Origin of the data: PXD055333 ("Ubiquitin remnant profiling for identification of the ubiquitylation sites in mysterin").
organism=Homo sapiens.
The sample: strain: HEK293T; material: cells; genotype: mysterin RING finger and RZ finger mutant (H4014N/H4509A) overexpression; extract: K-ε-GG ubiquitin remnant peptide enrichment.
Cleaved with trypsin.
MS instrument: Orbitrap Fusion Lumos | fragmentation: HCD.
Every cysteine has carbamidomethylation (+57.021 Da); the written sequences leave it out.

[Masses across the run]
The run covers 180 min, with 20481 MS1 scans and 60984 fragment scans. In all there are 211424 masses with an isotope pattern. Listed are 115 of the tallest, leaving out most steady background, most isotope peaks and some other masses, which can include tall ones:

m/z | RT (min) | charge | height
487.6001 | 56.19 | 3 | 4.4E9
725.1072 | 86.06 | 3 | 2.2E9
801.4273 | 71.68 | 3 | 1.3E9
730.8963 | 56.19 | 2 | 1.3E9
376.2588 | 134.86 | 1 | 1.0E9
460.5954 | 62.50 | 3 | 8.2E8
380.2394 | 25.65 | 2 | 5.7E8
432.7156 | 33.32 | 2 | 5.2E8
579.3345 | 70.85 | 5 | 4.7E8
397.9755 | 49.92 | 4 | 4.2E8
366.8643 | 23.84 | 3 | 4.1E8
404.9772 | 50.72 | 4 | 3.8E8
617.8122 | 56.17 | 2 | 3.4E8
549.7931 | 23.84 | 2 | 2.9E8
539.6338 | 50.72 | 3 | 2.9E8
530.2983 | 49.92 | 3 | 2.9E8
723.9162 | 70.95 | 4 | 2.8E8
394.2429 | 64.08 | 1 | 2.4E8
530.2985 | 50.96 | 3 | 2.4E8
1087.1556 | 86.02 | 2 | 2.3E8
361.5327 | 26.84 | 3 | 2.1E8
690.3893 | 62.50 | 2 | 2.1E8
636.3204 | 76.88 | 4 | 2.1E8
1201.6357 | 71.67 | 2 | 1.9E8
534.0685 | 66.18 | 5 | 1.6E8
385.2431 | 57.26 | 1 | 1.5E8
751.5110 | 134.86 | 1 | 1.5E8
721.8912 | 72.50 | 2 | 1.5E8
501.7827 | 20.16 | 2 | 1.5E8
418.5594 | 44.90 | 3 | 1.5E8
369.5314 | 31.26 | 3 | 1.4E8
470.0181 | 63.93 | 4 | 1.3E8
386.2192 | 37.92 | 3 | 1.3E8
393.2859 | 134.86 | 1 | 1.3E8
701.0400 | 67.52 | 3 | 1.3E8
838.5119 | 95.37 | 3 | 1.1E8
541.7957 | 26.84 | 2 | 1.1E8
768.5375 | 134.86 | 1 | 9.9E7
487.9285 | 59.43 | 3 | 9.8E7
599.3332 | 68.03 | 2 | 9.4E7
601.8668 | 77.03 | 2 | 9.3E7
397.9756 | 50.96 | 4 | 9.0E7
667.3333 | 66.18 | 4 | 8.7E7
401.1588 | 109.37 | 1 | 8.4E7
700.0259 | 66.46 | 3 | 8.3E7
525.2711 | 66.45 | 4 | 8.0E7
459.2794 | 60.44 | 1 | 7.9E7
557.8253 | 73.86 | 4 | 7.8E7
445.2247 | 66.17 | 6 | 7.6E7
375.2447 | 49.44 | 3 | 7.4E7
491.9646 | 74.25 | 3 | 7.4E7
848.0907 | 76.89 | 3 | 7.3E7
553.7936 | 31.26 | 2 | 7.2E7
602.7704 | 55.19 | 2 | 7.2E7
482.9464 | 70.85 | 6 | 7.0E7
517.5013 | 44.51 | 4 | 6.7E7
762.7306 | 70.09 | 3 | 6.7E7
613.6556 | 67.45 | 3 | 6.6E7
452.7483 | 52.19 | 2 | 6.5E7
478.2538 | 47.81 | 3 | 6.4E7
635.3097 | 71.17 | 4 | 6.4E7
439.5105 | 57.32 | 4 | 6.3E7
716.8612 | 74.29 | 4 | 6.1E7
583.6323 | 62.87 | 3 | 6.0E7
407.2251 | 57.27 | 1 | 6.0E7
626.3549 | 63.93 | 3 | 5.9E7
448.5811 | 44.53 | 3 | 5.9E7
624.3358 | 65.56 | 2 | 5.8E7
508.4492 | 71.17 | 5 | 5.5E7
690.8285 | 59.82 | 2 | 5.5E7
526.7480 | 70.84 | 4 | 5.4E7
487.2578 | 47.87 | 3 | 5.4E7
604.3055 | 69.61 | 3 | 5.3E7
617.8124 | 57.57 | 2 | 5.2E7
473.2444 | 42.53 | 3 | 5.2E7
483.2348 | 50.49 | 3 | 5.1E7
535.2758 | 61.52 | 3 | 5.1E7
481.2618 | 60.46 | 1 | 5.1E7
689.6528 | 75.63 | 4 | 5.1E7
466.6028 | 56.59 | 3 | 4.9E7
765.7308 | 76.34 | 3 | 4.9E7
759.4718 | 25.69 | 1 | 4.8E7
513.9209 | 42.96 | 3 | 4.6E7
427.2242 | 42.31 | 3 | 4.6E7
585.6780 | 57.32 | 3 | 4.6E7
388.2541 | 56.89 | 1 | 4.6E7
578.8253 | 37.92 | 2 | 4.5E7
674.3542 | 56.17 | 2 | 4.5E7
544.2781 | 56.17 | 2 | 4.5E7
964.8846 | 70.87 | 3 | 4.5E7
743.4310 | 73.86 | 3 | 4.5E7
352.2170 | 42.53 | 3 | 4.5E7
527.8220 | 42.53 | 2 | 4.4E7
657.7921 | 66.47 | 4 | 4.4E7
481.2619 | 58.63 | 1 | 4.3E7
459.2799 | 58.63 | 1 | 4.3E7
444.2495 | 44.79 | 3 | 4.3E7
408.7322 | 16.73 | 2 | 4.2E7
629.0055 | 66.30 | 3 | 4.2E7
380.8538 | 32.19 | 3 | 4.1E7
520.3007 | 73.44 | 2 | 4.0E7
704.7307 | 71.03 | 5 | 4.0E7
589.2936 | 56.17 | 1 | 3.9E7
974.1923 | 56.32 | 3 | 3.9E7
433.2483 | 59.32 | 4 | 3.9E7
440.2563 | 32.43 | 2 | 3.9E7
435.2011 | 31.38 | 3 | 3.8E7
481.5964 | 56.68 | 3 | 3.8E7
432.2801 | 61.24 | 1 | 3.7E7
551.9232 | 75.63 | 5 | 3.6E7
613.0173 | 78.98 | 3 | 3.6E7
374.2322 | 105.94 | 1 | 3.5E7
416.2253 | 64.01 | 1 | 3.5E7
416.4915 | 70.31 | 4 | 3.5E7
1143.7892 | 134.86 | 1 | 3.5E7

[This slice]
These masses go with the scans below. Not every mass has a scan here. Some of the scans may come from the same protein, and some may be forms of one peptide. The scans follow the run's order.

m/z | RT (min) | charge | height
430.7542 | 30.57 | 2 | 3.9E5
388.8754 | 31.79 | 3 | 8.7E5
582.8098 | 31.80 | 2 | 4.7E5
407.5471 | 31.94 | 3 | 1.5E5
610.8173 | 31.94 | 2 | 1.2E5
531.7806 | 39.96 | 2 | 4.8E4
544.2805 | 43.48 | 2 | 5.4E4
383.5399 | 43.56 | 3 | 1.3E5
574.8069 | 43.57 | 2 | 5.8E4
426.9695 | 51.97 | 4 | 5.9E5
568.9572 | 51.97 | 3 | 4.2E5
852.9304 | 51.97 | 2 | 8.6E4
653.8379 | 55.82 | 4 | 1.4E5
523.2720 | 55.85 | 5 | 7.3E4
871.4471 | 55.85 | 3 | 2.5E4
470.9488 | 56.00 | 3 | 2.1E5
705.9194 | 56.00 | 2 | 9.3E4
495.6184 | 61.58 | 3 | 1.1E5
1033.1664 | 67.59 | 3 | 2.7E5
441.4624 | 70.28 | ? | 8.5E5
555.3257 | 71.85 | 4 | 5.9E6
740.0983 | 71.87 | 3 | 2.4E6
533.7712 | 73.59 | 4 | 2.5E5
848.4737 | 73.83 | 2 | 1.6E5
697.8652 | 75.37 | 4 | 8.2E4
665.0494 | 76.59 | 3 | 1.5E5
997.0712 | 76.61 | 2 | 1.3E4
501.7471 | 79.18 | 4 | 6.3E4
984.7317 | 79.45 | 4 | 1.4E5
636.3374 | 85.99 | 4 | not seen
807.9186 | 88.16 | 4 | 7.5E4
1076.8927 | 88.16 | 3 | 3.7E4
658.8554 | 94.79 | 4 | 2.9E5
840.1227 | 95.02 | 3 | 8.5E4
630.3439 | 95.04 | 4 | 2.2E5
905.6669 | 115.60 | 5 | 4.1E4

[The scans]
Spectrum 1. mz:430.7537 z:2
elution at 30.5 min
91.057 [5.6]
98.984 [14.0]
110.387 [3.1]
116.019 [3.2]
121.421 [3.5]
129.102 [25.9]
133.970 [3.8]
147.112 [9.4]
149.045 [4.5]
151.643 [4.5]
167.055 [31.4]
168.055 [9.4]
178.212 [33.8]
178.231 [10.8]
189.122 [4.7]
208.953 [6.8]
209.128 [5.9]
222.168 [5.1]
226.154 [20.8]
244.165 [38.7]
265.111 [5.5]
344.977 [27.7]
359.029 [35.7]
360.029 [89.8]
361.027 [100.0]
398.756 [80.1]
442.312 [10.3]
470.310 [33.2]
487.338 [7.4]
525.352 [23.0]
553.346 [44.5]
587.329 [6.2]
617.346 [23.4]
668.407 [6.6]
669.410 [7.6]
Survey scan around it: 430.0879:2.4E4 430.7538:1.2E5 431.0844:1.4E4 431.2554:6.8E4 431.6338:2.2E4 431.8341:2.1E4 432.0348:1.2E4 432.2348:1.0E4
Assignment: no reliable match

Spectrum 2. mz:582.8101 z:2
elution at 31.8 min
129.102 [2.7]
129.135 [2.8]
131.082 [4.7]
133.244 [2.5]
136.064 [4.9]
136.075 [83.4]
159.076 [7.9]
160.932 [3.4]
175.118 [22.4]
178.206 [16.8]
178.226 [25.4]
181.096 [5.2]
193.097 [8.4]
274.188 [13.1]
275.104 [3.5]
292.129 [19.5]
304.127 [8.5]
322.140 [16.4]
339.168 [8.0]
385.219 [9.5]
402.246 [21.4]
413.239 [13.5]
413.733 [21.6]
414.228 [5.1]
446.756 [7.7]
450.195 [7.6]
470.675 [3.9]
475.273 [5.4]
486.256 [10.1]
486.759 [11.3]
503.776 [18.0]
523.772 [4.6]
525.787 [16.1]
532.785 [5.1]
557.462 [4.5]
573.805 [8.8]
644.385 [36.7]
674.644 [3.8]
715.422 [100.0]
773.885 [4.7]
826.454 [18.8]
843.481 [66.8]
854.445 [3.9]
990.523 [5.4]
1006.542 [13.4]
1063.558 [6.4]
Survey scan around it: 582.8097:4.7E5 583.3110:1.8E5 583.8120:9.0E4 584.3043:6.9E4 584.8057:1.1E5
Assignment: TGYQAK(+114.04)QVR
Match probability: 99%
Other possibilities: n/a
From: Fatty acid synthase (FASN, P49327)
Annotated peaks: {"131.082": "a2", "136.075": "imm(Y)", "159.076": "b2", "175.118": "y1", "274.188": "y2", "292.129": "int YQ", "304.127": "b3-H2O", "322.140": "b3", "385.219": "y3-NH3", "402.246": "y3", "413.733": "y6-NH3++", "450.195": "b4", "503.776": "y7++", "523.772": "y8-NH3++", "573.805": "parent-H2O++", "644.385": "y4", "715.422": "y5", "826.454": "y6-NH3", "843.481": "y6", "1006.542": "y7", "1063.558": "y8"}

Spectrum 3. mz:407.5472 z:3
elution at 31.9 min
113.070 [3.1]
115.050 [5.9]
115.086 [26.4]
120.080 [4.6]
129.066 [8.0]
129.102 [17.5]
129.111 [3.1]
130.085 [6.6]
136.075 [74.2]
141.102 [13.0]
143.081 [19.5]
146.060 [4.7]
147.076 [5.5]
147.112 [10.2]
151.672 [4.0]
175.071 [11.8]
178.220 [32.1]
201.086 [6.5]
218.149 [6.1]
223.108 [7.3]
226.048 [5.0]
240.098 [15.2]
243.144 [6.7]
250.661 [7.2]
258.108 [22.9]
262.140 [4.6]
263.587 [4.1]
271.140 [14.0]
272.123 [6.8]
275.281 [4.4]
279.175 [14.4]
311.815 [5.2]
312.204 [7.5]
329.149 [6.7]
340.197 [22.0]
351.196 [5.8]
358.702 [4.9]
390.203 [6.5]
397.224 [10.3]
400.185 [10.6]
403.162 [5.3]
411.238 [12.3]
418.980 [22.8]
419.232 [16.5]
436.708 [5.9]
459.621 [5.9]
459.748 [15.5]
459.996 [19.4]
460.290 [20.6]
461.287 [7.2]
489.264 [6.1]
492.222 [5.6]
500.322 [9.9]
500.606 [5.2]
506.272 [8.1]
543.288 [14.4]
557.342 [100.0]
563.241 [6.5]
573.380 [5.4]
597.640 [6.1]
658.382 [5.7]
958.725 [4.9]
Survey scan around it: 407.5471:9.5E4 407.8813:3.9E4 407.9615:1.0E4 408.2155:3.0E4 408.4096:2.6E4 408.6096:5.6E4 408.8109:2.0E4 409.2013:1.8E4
Assignment: AAEQYTPK(+114.04)AK
Match probability: 99%
Other possibilities: n/a
From: Fatty acid synthase (FASN, P49327)
Annotated peaks: {"115.086": "a2", "129.102": "y1-H2O", "130.085": "y1-NH3", "136.075": "imm(Y)", "143.081": "b2", "147.112": "y1", "201.086": "int AE", "218.149": "y2", "240.098": "int EQ-H2O", "258.108": "int EQ", "272.123": "b3", "279.175": "y4++", "312.204": "int PK(+114.04)-CO", "340.197": "int PK(+114.04)", "400.185": "b4", "411.238": "y6++", "460.290": "y3", "557.342": "y4", "563.241": "b5", "658.382": "y5"}

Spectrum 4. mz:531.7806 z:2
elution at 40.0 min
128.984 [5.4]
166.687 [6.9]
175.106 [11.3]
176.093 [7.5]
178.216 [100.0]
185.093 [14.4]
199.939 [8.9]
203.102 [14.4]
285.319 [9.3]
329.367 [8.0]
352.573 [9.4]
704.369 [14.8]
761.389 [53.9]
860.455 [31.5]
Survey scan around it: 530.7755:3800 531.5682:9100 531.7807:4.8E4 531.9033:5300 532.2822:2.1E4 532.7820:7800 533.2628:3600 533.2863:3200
Assignment: TTVGSAEK(+114.04)R
Match probability: 90%
Other possibilities: n/a
From: Fatty acid synthase (FASN, P49327)
Annotated peaks: {"175.106": "a2", "185.093": "b2-H2O", "203.102": "b2", "704.369": "y5", "761.389": "y6", "860.455": "y7"}

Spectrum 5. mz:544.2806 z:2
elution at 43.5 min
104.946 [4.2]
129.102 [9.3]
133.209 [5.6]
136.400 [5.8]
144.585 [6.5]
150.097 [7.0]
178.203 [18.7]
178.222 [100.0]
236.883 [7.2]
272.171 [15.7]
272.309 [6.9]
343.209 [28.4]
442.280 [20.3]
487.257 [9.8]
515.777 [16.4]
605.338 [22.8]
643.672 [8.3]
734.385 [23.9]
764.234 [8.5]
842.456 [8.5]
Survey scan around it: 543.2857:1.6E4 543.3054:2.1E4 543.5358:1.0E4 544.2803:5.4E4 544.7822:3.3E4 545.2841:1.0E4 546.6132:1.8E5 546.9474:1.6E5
Assignment: (-17.03)-QK(+114.04)EYVAPR
Match probability: 99%
Other possibilities: n/a
From: Importin-8 (IPO8, O15397)
Annotated peaks: {"272.171": "y2", "343.209": "y3", "442.280": "y4", "605.338": "y5", "734.385": "y6"}

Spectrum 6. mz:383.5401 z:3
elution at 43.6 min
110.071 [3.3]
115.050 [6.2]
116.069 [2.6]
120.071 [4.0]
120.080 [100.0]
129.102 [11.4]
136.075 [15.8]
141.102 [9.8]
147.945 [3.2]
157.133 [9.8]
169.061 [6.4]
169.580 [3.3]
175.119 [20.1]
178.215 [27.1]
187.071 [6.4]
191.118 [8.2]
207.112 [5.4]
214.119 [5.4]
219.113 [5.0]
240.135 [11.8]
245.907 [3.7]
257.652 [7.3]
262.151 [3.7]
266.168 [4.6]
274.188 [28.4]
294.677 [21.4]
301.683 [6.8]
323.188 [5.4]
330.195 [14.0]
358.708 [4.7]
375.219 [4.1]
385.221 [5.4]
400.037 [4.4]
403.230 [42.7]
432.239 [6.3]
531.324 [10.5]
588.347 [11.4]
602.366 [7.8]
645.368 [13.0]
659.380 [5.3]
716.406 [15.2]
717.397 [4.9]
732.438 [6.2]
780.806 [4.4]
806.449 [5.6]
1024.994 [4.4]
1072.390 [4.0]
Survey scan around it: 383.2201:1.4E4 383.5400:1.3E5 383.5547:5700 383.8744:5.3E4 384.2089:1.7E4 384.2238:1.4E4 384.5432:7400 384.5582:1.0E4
Assignment: EGVFAK(+114.04)EVR
Match probability: 99%
Other possibilities: n/a
From: Fatty acid synthase (FASN, P49327)
Annotated peaks: {"120.080": "imm(F)", "169.061": "b2-H2O", "175.119": "y1", "187.071": "b2", "191.118": "int FA-CO", "219.113": "int FA", "274.188": "y2", "323.188": "y4++", "358.708": "y5++", "385.221": "y3-H2O", "403.230": "y3", "432.239": "y6++", "645.368": "y4", "716.406": "y5"}

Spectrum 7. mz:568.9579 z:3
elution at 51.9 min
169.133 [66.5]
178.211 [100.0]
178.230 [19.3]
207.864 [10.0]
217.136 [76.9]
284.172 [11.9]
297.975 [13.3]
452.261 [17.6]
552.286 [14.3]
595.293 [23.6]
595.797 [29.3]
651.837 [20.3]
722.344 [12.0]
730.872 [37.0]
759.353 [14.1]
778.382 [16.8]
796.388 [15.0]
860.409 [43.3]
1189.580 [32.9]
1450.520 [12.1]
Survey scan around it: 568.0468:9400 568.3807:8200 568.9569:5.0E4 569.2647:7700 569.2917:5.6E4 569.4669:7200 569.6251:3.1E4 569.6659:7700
Assignment: LMSAISK(+114.04)TFCPAHK
Match probability: 99%
Other possibilities: n/a
From: Fatty acid synthase (FASN, P49327)
Annotated peaks: {"217.136": "a2", "284.172": "y2", "452.261": "y4", "595.293": "y9++", "595.797": "y9++ M+1", "651.837": "y10++", "730.872": "y12++", "759.353": "y6", "796.388": "y13++", "860.409": "y7", "1189.580": "y9"}

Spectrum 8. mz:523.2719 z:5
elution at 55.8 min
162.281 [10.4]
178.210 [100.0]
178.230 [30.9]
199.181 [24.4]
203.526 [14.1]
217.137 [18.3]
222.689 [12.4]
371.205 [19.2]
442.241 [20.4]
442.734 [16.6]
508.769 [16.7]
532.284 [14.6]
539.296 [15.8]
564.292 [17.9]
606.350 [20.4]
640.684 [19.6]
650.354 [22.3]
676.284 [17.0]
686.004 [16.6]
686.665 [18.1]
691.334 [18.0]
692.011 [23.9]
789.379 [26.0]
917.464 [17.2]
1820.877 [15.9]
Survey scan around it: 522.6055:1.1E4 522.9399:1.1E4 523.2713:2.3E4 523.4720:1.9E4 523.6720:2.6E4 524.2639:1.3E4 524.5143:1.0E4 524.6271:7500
Assignment: K(+114.04)GAAVDGGKLDVGNAEVKLEEENR
Match probability: 85%
Other possibilities: none of these (15%)
From: B-cell receptor-associated protein 31 (BCAP31, P51572)
Annotated peaks: {"371.205": "b3", "442.241": "b4", "508.769": "y8++", "564.292": "y9-H2O++", "676.284": "y5", "691.334": "y19+++", "789.379": "y6", "917.464": "y7"}

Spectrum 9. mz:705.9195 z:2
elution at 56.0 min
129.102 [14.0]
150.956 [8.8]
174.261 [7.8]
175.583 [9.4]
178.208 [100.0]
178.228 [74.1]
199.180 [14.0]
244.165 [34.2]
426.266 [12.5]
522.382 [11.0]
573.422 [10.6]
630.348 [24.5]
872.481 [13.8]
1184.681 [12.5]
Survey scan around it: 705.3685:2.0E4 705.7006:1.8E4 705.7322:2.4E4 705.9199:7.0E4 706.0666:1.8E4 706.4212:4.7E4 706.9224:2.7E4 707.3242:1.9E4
Assignment: IIQALK(+114.04)GTIDPK
Match probability: 90%
Other possibilities: n/a
From: Importin-8 (IPO8, O15397)
Annotated peaks: {"129.102": "y1-H2O", "199.180": "a2", "244.165": "y2", "426.266": "b4", "630.348": "y6", "872.481": "y7", "1184.681": "y10"}

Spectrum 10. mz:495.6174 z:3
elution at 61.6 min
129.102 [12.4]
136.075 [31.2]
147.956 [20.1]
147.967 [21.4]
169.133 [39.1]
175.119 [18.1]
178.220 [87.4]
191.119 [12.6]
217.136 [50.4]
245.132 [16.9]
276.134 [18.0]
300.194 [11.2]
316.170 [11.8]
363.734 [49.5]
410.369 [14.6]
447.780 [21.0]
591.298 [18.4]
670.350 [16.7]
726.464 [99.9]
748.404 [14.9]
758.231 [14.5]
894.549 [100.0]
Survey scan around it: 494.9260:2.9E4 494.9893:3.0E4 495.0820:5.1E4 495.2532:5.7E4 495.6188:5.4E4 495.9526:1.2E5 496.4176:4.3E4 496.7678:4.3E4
Assignment: LMAFQPAPK(+114.04)VIR
Match probability: 90%
Other possibilities: n/a
From: Pyrroline-5-carboxylate reductase 2 (PYCR2, Q96C36)
Annotated peaks: {"175.119": "y1", "217.136": "a2", "245.132": "b2", "276.134": "int FQ", "316.170": "b3", "363.734": "y5++", "447.780": "y7++", "591.298": "b5", "726.464": "y5", "894.549": "y7"}

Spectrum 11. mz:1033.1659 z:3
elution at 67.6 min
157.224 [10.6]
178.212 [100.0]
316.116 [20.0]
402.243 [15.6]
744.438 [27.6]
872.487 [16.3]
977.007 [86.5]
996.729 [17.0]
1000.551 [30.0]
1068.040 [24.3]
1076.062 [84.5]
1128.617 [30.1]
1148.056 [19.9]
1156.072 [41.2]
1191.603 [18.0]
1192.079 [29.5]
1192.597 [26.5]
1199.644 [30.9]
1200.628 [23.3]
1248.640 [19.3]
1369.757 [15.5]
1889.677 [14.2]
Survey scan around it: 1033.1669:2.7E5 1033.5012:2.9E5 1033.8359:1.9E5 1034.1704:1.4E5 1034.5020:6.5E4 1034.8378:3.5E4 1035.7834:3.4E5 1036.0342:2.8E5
Assignment: ADEASELACPTPK(+114.04)EDGLAQQQTQLNLR
Match probability: 90%
Other possibilities: n/a
From: Fatty acid synthase (FASN, P49327)
Annotated peaks: {"316.116": "b3", "402.243": "y3", "744.438": "y6", "872.487": "y7", "977.007": "y16++", "1000.551": "y8", "1076.062": "y18++", "1128.617": "y9", "1156.072": "y19++", "1191.603": "y20++", "1199.644": "y10", "1369.757": "y12"}

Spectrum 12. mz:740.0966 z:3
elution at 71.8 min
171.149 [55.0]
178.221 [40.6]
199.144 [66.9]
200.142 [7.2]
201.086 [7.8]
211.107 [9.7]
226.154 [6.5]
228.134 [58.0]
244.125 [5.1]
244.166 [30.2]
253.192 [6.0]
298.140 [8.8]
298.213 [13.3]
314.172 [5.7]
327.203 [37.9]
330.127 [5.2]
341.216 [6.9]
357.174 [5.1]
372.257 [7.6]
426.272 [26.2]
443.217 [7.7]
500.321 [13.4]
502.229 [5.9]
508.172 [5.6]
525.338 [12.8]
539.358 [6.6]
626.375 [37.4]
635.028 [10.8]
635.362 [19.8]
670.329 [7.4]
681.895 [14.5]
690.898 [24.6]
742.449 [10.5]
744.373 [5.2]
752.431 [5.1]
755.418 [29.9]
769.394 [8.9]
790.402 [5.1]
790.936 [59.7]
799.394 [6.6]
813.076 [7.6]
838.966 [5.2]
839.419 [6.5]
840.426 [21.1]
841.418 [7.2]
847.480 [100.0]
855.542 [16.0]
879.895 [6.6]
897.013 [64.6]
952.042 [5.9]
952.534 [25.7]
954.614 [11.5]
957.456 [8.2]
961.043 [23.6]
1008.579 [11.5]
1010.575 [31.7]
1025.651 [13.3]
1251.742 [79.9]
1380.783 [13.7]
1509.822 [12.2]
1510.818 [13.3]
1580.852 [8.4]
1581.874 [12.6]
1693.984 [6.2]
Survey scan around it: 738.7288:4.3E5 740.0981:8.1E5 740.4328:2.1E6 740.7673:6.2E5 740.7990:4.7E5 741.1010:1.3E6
Assignment: VVVQVLAEEPEAVLK(+114.04)GAKPK
Match probability: 98%
Other possibilities: n/a
From: Fatty acid synthase (FASN, P49327)
Annotated peaks: {"171.149": "a2", "199.144": "b2", "201.086": "int AE", "226.154": "y2-H2O", "228.134": "int VQ", "244.166": "y2", "298.140": "int PEA", "298.213": "b3", "314.172": "int LAE", "327.203": "int VVQ", "341.216": "int QVL", "372.257": "y3", "426.272": "b4", "443.217": "int LAEE", "500.321": "y5", "525.338": "b5", "626.375": "y11++", "681.895": "y12-H2O++", "690.898": "y12++", "752.431": "int PEAVLK(+114.04)", "755.418": "y13++", "790.936": "y14++", "838.966": "y15-NH3++", "847.480": "y15++", "855.542": "y7", "897.013": "y16++", "952.042": "y17-H2O++", "952.534": "y17-NH3++", "954.614": "y8", "961.043": "y17++", "1010.575": "y18++", "1025.651": "y9", "1251.742": "y11", "1380.783": "y12", "1509.822": "y13", "1510.818": "y13 M+1", "1580.852": "y14"}

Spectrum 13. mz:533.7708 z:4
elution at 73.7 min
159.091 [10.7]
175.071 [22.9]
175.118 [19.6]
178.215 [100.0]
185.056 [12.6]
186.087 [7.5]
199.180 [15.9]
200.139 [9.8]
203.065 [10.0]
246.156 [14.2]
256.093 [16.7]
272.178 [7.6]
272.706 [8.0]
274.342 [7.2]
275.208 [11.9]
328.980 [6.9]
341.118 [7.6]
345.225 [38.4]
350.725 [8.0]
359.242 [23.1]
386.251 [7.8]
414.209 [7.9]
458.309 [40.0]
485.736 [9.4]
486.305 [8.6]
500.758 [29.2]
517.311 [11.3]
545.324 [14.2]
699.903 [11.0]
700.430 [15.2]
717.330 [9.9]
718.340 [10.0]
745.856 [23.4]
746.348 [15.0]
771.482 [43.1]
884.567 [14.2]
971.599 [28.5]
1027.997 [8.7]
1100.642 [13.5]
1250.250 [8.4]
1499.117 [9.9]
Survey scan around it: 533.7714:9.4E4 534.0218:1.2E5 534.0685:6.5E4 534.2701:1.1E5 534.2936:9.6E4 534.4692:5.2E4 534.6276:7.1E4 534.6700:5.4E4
Assignment: K(+114.04)KGWWYAHFDGPWIAR
Match probability: 60%
Other possibilities: KK(+114.04)GWWYAHFDGPWIAR (30%)
Same sequence; the site is what is uncertain.
From: Unconventional myosin-VI (MYO6, Q9UM54)
Annotated peaks under the best match: {"159.091": "imm(W)", "175.118": "y1", "246.156": "y2", "359.242": "y3", "545.324": "y4", "717.330": "b10++", "745.856": "b11++"}

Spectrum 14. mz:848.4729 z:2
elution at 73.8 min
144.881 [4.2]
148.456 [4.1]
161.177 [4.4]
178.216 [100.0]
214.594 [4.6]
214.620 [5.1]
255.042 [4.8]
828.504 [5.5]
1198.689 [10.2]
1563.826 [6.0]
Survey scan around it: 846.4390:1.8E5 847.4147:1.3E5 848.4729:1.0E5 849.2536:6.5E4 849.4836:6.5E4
Assignment: TPEAVQK(+114.04)LLEQGLR
Match probability: 60%
Other possibilities: none of these (40%)
From: Fatty acid synthase (FASN, P49327), if the peptide is right
Annotated peaks: {"828.504": "y7", "1198.689": "y9"}

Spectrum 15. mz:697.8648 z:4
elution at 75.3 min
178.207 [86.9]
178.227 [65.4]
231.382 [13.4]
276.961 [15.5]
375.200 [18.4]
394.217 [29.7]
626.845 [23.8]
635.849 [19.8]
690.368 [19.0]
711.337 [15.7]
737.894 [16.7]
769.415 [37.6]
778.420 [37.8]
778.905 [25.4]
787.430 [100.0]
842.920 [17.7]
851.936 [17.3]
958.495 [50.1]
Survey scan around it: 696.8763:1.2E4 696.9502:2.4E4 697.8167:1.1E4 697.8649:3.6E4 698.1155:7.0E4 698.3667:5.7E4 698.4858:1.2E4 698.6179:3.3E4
Assignment: ETAK(+114.04)RPVGGFLLDGFQGNPTTLEAR
Match probability: 90%
Other possibilities: n/a
From: Queuine tRNA-ribosyltransferase accessory subunit 2 (QTRT2, Q9H974)
Annotated peaks: {"375.200": "y3", "394.217": "y7++", "626.845": "b11-H2O++", "635.849": "b11++", "690.368": "y6", "769.415": "y7-H2O", "778.420": "b14++", "787.430": "y7", "851.936": "b15++", "958.495": "y9"}

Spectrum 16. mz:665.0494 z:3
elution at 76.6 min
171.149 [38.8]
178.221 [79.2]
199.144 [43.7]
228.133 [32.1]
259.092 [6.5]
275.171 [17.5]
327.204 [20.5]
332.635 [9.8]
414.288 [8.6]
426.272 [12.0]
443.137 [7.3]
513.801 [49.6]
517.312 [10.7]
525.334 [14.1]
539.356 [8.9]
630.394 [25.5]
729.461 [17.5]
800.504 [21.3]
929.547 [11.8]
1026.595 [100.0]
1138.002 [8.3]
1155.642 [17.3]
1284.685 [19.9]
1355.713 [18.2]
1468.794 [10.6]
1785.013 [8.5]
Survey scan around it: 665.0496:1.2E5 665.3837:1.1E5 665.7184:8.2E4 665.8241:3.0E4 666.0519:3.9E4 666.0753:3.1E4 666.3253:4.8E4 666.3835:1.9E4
Compared with scan 12, the neutral mass is about 225.14 Da lighter. The peaks in common include that scan's b2, b4 and b5. Moved by the same mass: that scan's y5 to 275.171 (y3 here), y7 to 630.394 (y5 here), y8 to 729.461 (y6 here), y9 to 800.504 (y7 here), y11 to 1026.595 (y9 here).
Assignment: VVVQVLAEEPEAVLK(+114.04)GAK
Match probability: 99%
Other possibilities: n/a
From: Fatty acid synthase (FASN, P49327)
Annotated peaks: {"171.149": "a2", "199.144": "b2", "228.133": "int VQ", "259.092": "int EE", "275.171": "y3", "327.204": "int VVQ", "426.272": "b4", "513.801": "y9++", "517.312": "y4", "525.334": "b5", "630.394": "y5", "729.461": "y6", "800.504": "y7", "929.547": "y8", "1026.595": "y9", "1155.642": "y10", "1284.685": "y11", "1355.713": "y12", "1468.794": "y13"}

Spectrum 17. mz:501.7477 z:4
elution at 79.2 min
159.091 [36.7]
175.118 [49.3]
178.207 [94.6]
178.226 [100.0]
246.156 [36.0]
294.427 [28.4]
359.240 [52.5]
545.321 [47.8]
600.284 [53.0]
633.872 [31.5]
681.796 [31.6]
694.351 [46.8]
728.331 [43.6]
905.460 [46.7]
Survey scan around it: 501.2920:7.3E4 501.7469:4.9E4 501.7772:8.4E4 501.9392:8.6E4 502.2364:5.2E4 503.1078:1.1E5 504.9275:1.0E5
Assignment: K(+114.04)GWWYAHFDGPWIAR
Match probability: 90%
Other possibilities: n/a
From: Unconventional myosin-VI (MYO6, Q9UM54)
Annotated peaks: {"159.091": "imm(W)", "175.118": "y1", "246.156": "y2", "359.240": "y3", "545.321": "y4", "681.796": "b10++"}

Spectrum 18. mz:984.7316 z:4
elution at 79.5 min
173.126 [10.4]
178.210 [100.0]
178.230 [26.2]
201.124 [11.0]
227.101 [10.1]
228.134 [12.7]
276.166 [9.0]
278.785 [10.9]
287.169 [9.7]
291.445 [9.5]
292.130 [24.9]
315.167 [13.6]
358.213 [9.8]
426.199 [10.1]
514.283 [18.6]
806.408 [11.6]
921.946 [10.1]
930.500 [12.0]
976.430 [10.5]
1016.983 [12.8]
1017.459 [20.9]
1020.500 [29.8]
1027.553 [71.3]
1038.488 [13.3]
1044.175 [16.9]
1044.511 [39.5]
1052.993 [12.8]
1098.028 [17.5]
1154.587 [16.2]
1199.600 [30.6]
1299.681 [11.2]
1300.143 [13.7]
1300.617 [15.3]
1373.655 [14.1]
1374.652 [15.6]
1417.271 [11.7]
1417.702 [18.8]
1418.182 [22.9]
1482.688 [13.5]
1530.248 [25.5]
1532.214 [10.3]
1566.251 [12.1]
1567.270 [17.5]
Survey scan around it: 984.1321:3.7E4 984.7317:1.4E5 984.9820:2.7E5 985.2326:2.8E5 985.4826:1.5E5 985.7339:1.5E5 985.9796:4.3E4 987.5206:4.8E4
Assignment: SLYQSAGVAPESFEYIEAHGTGTK(+114.04)VGDPQELNGITR
Match probability: 90%
Other possibilities: n/a
From: Fatty acid synthase (FASN, P49327)
Annotated peaks: {"173.126": "a2", "201.124": "b2", "228.134": "int AGV", "276.166": "y2", "315.167": "int SAGV", "514.283": "y9++", "806.408": "b8", "930.500": "y8", "1020.500": "y27+++", "1027.553": "y9", "1044.175": "y28+++", "1044.511": "y28+++ M+1", "1199.600": "y11", "1300.143": "y23++", "1373.655": "y24++", "1530.248": "y27++"}

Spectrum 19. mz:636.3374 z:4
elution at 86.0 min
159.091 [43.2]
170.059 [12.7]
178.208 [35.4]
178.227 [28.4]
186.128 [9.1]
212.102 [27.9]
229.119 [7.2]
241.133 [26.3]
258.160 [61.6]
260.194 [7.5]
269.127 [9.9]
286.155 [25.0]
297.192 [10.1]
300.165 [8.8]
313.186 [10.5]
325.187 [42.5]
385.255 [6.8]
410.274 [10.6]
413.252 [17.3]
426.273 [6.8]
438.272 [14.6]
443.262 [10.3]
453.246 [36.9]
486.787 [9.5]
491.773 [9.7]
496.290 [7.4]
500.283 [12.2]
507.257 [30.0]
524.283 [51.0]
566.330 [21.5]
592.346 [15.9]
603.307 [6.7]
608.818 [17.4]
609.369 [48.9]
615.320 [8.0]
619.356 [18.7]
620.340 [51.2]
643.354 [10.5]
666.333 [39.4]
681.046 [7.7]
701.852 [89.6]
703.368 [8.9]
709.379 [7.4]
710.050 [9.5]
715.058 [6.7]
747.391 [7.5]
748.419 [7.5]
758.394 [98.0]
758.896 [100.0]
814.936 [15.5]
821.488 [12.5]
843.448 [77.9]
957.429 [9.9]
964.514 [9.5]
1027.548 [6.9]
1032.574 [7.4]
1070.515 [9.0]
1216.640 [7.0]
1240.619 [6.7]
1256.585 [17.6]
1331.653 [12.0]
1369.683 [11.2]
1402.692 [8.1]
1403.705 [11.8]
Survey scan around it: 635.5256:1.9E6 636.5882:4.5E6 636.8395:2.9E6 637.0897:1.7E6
Assignment: WVESLK(+114.04)GILADEDSSRPVWLK
Match probability: 99%
Other possibilities: n/a
From: Fatty acid synthase (FASN, P49327)
Annotated peaks: {"159.091": "imm(W)", "229.119": "int VE", "258.160": "a2", "260.194": "y2", "286.155": "b2", "300.165": "int K(+114.04)G", "313.186": "y5-NH3++", "413.252": "int LK(+114.04)G", "443.262": "y7++", "486.787": "y8++", "496.290": "int PVWL", "500.283": "int SLK(+114.04)G", "608.818": "y10++", "615.320": "b5", "643.354": "y16+++", "666.333": "y11++", "681.046": "y17+++", "701.852": "y12++", "710.050": "y18+++", "758.394": "y13++", "758.896": "y13++ M+1", "814.936": "y14++", "843.448": "y15++", "964.514": "y16++", "1027.548": "b8", "1216.640": "y10", "1331.653": "y11", "1402.692": "y12", "1403.705": "y12 M+1"}

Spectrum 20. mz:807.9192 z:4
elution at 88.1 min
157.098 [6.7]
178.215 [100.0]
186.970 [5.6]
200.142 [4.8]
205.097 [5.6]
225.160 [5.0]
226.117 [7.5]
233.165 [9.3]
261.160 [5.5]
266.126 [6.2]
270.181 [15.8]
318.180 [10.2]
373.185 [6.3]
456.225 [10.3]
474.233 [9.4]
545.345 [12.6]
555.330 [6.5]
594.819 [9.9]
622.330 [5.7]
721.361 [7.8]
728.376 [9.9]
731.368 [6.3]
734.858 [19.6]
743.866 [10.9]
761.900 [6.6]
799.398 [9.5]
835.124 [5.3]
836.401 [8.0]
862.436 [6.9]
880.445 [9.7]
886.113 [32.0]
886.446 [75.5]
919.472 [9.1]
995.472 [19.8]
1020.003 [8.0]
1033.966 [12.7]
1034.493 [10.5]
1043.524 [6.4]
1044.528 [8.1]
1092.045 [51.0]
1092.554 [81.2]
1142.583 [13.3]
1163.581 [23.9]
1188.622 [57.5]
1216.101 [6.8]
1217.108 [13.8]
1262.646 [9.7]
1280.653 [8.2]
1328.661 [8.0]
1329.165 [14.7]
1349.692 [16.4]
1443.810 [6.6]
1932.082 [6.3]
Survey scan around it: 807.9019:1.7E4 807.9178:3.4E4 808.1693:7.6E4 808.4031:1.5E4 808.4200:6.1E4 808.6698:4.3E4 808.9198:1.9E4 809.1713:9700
Assignment: GVLFGVPGAFTPGCSK(+114.04)THLPGFVEQAEALK
Match probability: 90%
Other possibilities: n/a
From: Peroxiredoxin-5, mitochondrial (PRDX5, P30044)
Annotated peaks: {"157.098": "b2", "226.117": "int PGA", "270.181": "b3", "318.180": "int LFG", "373.185": "int PGAF", "474.233": "int PGAFT", "555.330": "b6-H2O", "594.819": "y11++", "728.376": "y19+++", "761.900": "y14-NH3++", "886.113": "y24+++", "886.446": "y24+++ M+1", "1043.524": "y18++", "1092.045": "y19++", "1092.554": "y19++ M+1", "1142.583": "y20++", "1188.622": "y11", "1216.101": "y21++", "1328.661": "y24++", "1329.165": "y24++ M+1", "1349.692": "b25++"}

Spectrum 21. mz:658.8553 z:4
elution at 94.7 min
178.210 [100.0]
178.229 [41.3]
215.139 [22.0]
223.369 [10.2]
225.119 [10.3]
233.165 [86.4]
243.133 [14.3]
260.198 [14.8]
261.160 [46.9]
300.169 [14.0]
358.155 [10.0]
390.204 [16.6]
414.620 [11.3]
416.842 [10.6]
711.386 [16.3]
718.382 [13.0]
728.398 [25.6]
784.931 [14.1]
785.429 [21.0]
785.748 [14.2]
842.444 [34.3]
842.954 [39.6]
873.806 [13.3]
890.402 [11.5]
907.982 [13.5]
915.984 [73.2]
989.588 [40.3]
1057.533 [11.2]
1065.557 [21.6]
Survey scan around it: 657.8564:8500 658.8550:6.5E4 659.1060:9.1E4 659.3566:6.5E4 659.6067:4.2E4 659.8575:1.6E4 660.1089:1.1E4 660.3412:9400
Assignment: FLEIGK(+114.04)FDLSQNHPLGMAIFLK
Match probability: 90%
Other possibilities: n/a
From: Fatty acid synthase (FASN, P49327)
Annotated peaks: {"215.139": "int LE-CO", "233.165": "a2", "243.133": "int LE", "260.198": "y2", "261.160": "b2", "300.169": "int GK(+114.04)", "390.204": "b3", "728.398": "y13++", "784.931": "y14++", "785.429": "b6-NH3", "842.444": "y15++", "915.984": "y16++", "989.588": "y9", "1065.557": "y18++"}

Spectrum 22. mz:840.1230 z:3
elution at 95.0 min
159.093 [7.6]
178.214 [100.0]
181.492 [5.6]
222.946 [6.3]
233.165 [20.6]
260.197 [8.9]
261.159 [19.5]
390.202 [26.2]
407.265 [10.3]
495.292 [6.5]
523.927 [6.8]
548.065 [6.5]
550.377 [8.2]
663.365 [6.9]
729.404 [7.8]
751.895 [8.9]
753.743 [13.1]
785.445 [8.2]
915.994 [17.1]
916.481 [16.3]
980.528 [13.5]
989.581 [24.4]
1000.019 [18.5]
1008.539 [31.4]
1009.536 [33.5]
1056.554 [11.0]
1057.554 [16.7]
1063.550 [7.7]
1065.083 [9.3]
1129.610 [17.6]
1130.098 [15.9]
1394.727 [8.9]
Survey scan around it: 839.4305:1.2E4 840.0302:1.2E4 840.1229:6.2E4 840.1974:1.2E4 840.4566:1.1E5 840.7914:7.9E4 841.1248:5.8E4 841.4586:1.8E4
Relative to scan 21, the neutral mass is about 114.04 Da lighter. Recurring here: scan 21's b2, b3, y2, y9 and y16++. Moved by the same mass, divided by the ion's charge: that scan's y18++ to 1008.539.
Assignment: FLEIGKFDLSQNHPLGMAIFLK
Match probability: 90%
Other possibilities: n/a
From: Fatty acid synthase (FASN, P49327)
Annotated peaks: {"233.165": "a2", "260.197": "y2", "261.159": "b2", "390.202": "b3", "407.265": "y3", "495.292": "y9++", "915.994": "y16++", "989.581": "y9", "1000.019": "b18++", "1008.539": "y18++", "1056.554": "b19++", "1065.083": "y19++", "1129.610": "y20++", "1130.098": "b20++"}

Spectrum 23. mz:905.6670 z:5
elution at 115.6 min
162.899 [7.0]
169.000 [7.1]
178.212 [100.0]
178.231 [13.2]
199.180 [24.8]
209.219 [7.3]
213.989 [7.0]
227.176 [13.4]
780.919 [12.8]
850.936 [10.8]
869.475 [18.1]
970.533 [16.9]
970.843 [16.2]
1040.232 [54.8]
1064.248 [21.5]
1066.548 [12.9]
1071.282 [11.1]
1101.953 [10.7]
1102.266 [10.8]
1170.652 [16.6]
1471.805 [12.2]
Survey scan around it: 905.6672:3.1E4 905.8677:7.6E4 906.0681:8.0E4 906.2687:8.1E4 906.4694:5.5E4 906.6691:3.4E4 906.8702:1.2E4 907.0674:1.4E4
Assignment: unknown

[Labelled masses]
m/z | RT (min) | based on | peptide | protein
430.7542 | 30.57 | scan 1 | no label | -
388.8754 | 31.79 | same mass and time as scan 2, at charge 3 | TGYQAK(+114.04)QVR | FASN
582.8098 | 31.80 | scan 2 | TGYQAK(+114.04)QVR | FASN
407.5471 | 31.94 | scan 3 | AAEQYTPK(+114.04)AK | FASN
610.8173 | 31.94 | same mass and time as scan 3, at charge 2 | AAEQYTPK(+114.04)AK | FASN
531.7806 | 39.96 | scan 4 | TTVGSAEK(+114.04)R | FASN
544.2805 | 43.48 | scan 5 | (-17.03)-QK(+114.04)EYVAPR | IPO8
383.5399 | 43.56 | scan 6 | EGVFAK(+114.04)EVR | FASN
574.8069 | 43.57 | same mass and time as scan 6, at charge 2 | EGVFAK(+114.04)EVR | FASN
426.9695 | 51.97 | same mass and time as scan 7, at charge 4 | LMSAISK(+114.04)TFCPAHK | FASN
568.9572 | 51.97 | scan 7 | LMSAISK(+114.04)TFCPAHK | FASN
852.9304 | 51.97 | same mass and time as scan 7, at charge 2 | LMSAISK(+114.04)TFCPAHK | FASN
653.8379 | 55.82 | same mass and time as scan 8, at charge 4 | K(+114.04)GAAVDGGKLDVGNAEVKLEEENR | BCAP31
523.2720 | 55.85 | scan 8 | K(+114.04)GAAVDGGKLDVGNAEVKLEEENR | BCAP31
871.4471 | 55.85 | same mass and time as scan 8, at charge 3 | K(+114.04)GAAVDGGKLDVGNAEVKLEEENR | BCAP31
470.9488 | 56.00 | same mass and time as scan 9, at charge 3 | IIQALK(+114.04)GTIDPK | IPO8
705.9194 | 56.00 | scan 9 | IIQALK(+114.04)GTIDPK | IPO8
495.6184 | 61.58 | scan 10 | LMAFQPAPK(+114.04)VIR | PYCR2
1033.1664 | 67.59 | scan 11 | ADEASELACPTPK(+114.04)EDGLAQQQTQLNLR | FASN
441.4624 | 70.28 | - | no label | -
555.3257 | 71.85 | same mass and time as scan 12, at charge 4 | VVVQVLAEEPEAVLK(+114.04)GAKPK | FASN
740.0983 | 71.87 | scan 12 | VVVQVLAEEPEAVLK(+114.04)GAKPK | FASN
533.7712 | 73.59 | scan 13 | K(+114.04)KGWWYAHFDGPWIAR (site uncertain) | MYO6
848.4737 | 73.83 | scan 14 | TPEAVQK(+114.04)LLEQGLR (uncertain) | FASN, if the peptide is right
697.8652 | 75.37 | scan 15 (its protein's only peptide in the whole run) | ETAK(+114.04)RPVGGFLLDGFQGNPTTLEAR | QTRT2 (rests on one peptide)
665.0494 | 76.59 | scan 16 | VVVQVLAEEPEAVLK(+114.04)GAK | FASN
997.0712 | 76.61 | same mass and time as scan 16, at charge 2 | VVVQVLAEEPEAVLK(+114.04)GAK | FASN
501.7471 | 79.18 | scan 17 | K(+114.04)GWWYAHFDGPWIAR | MYO6
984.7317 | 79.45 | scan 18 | SLYQSAGVAPESFEYIEAHGTGTK(+114.04)VGDPQELNGITR | FASN
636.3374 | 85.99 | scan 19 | WVESLK(+114.04)GILADEDSSRPVWLK | FASN
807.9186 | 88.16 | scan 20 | GVLFGVPGAFTPGCSK(+114.04)THLPGFVEQAEALK | PRDX5
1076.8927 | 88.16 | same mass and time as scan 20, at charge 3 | GVLFGVPGAFTPGCSK(+114.04)THLPGFVEQAEALK | PRDX5
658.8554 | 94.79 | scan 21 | FLEIGK(+114.04)FDLSQNHPLGMAIFLK | FASN
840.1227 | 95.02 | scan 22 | FLEIGKFDLSQNHPLGMAIFLK | FASN
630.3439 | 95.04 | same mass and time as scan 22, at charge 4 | FLEIGKFDLSQNHPLGMAIFLK | FASN
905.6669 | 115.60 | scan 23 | no label | -

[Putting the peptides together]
- Scans 2, 3, 4, 6, 7, 11, 12, 16, 18, 19, 21 and 22: 11 peptides of Fatty acid synthase (FASN, P49327). These scans cover residues 275-310, 668-676, 1424-1444, 1697-1705, 1766-1787, 1852-1885, 1922-1930, 2194-2220 and 2429-2438 of its 2511 residues. Scan 14 may belong here too.
- Scans 5 and 9: 2 peptides of Importin-8 (IPO8, O15397). These scans cover residues 6-17 and 314-321 of its 1037 residues.
- Scans 13 and 17: 2 peptides of Unconventional myosin-VI (MYO6, Q9UM54). These scans cover residues 1198-1213 of its 1294 residues.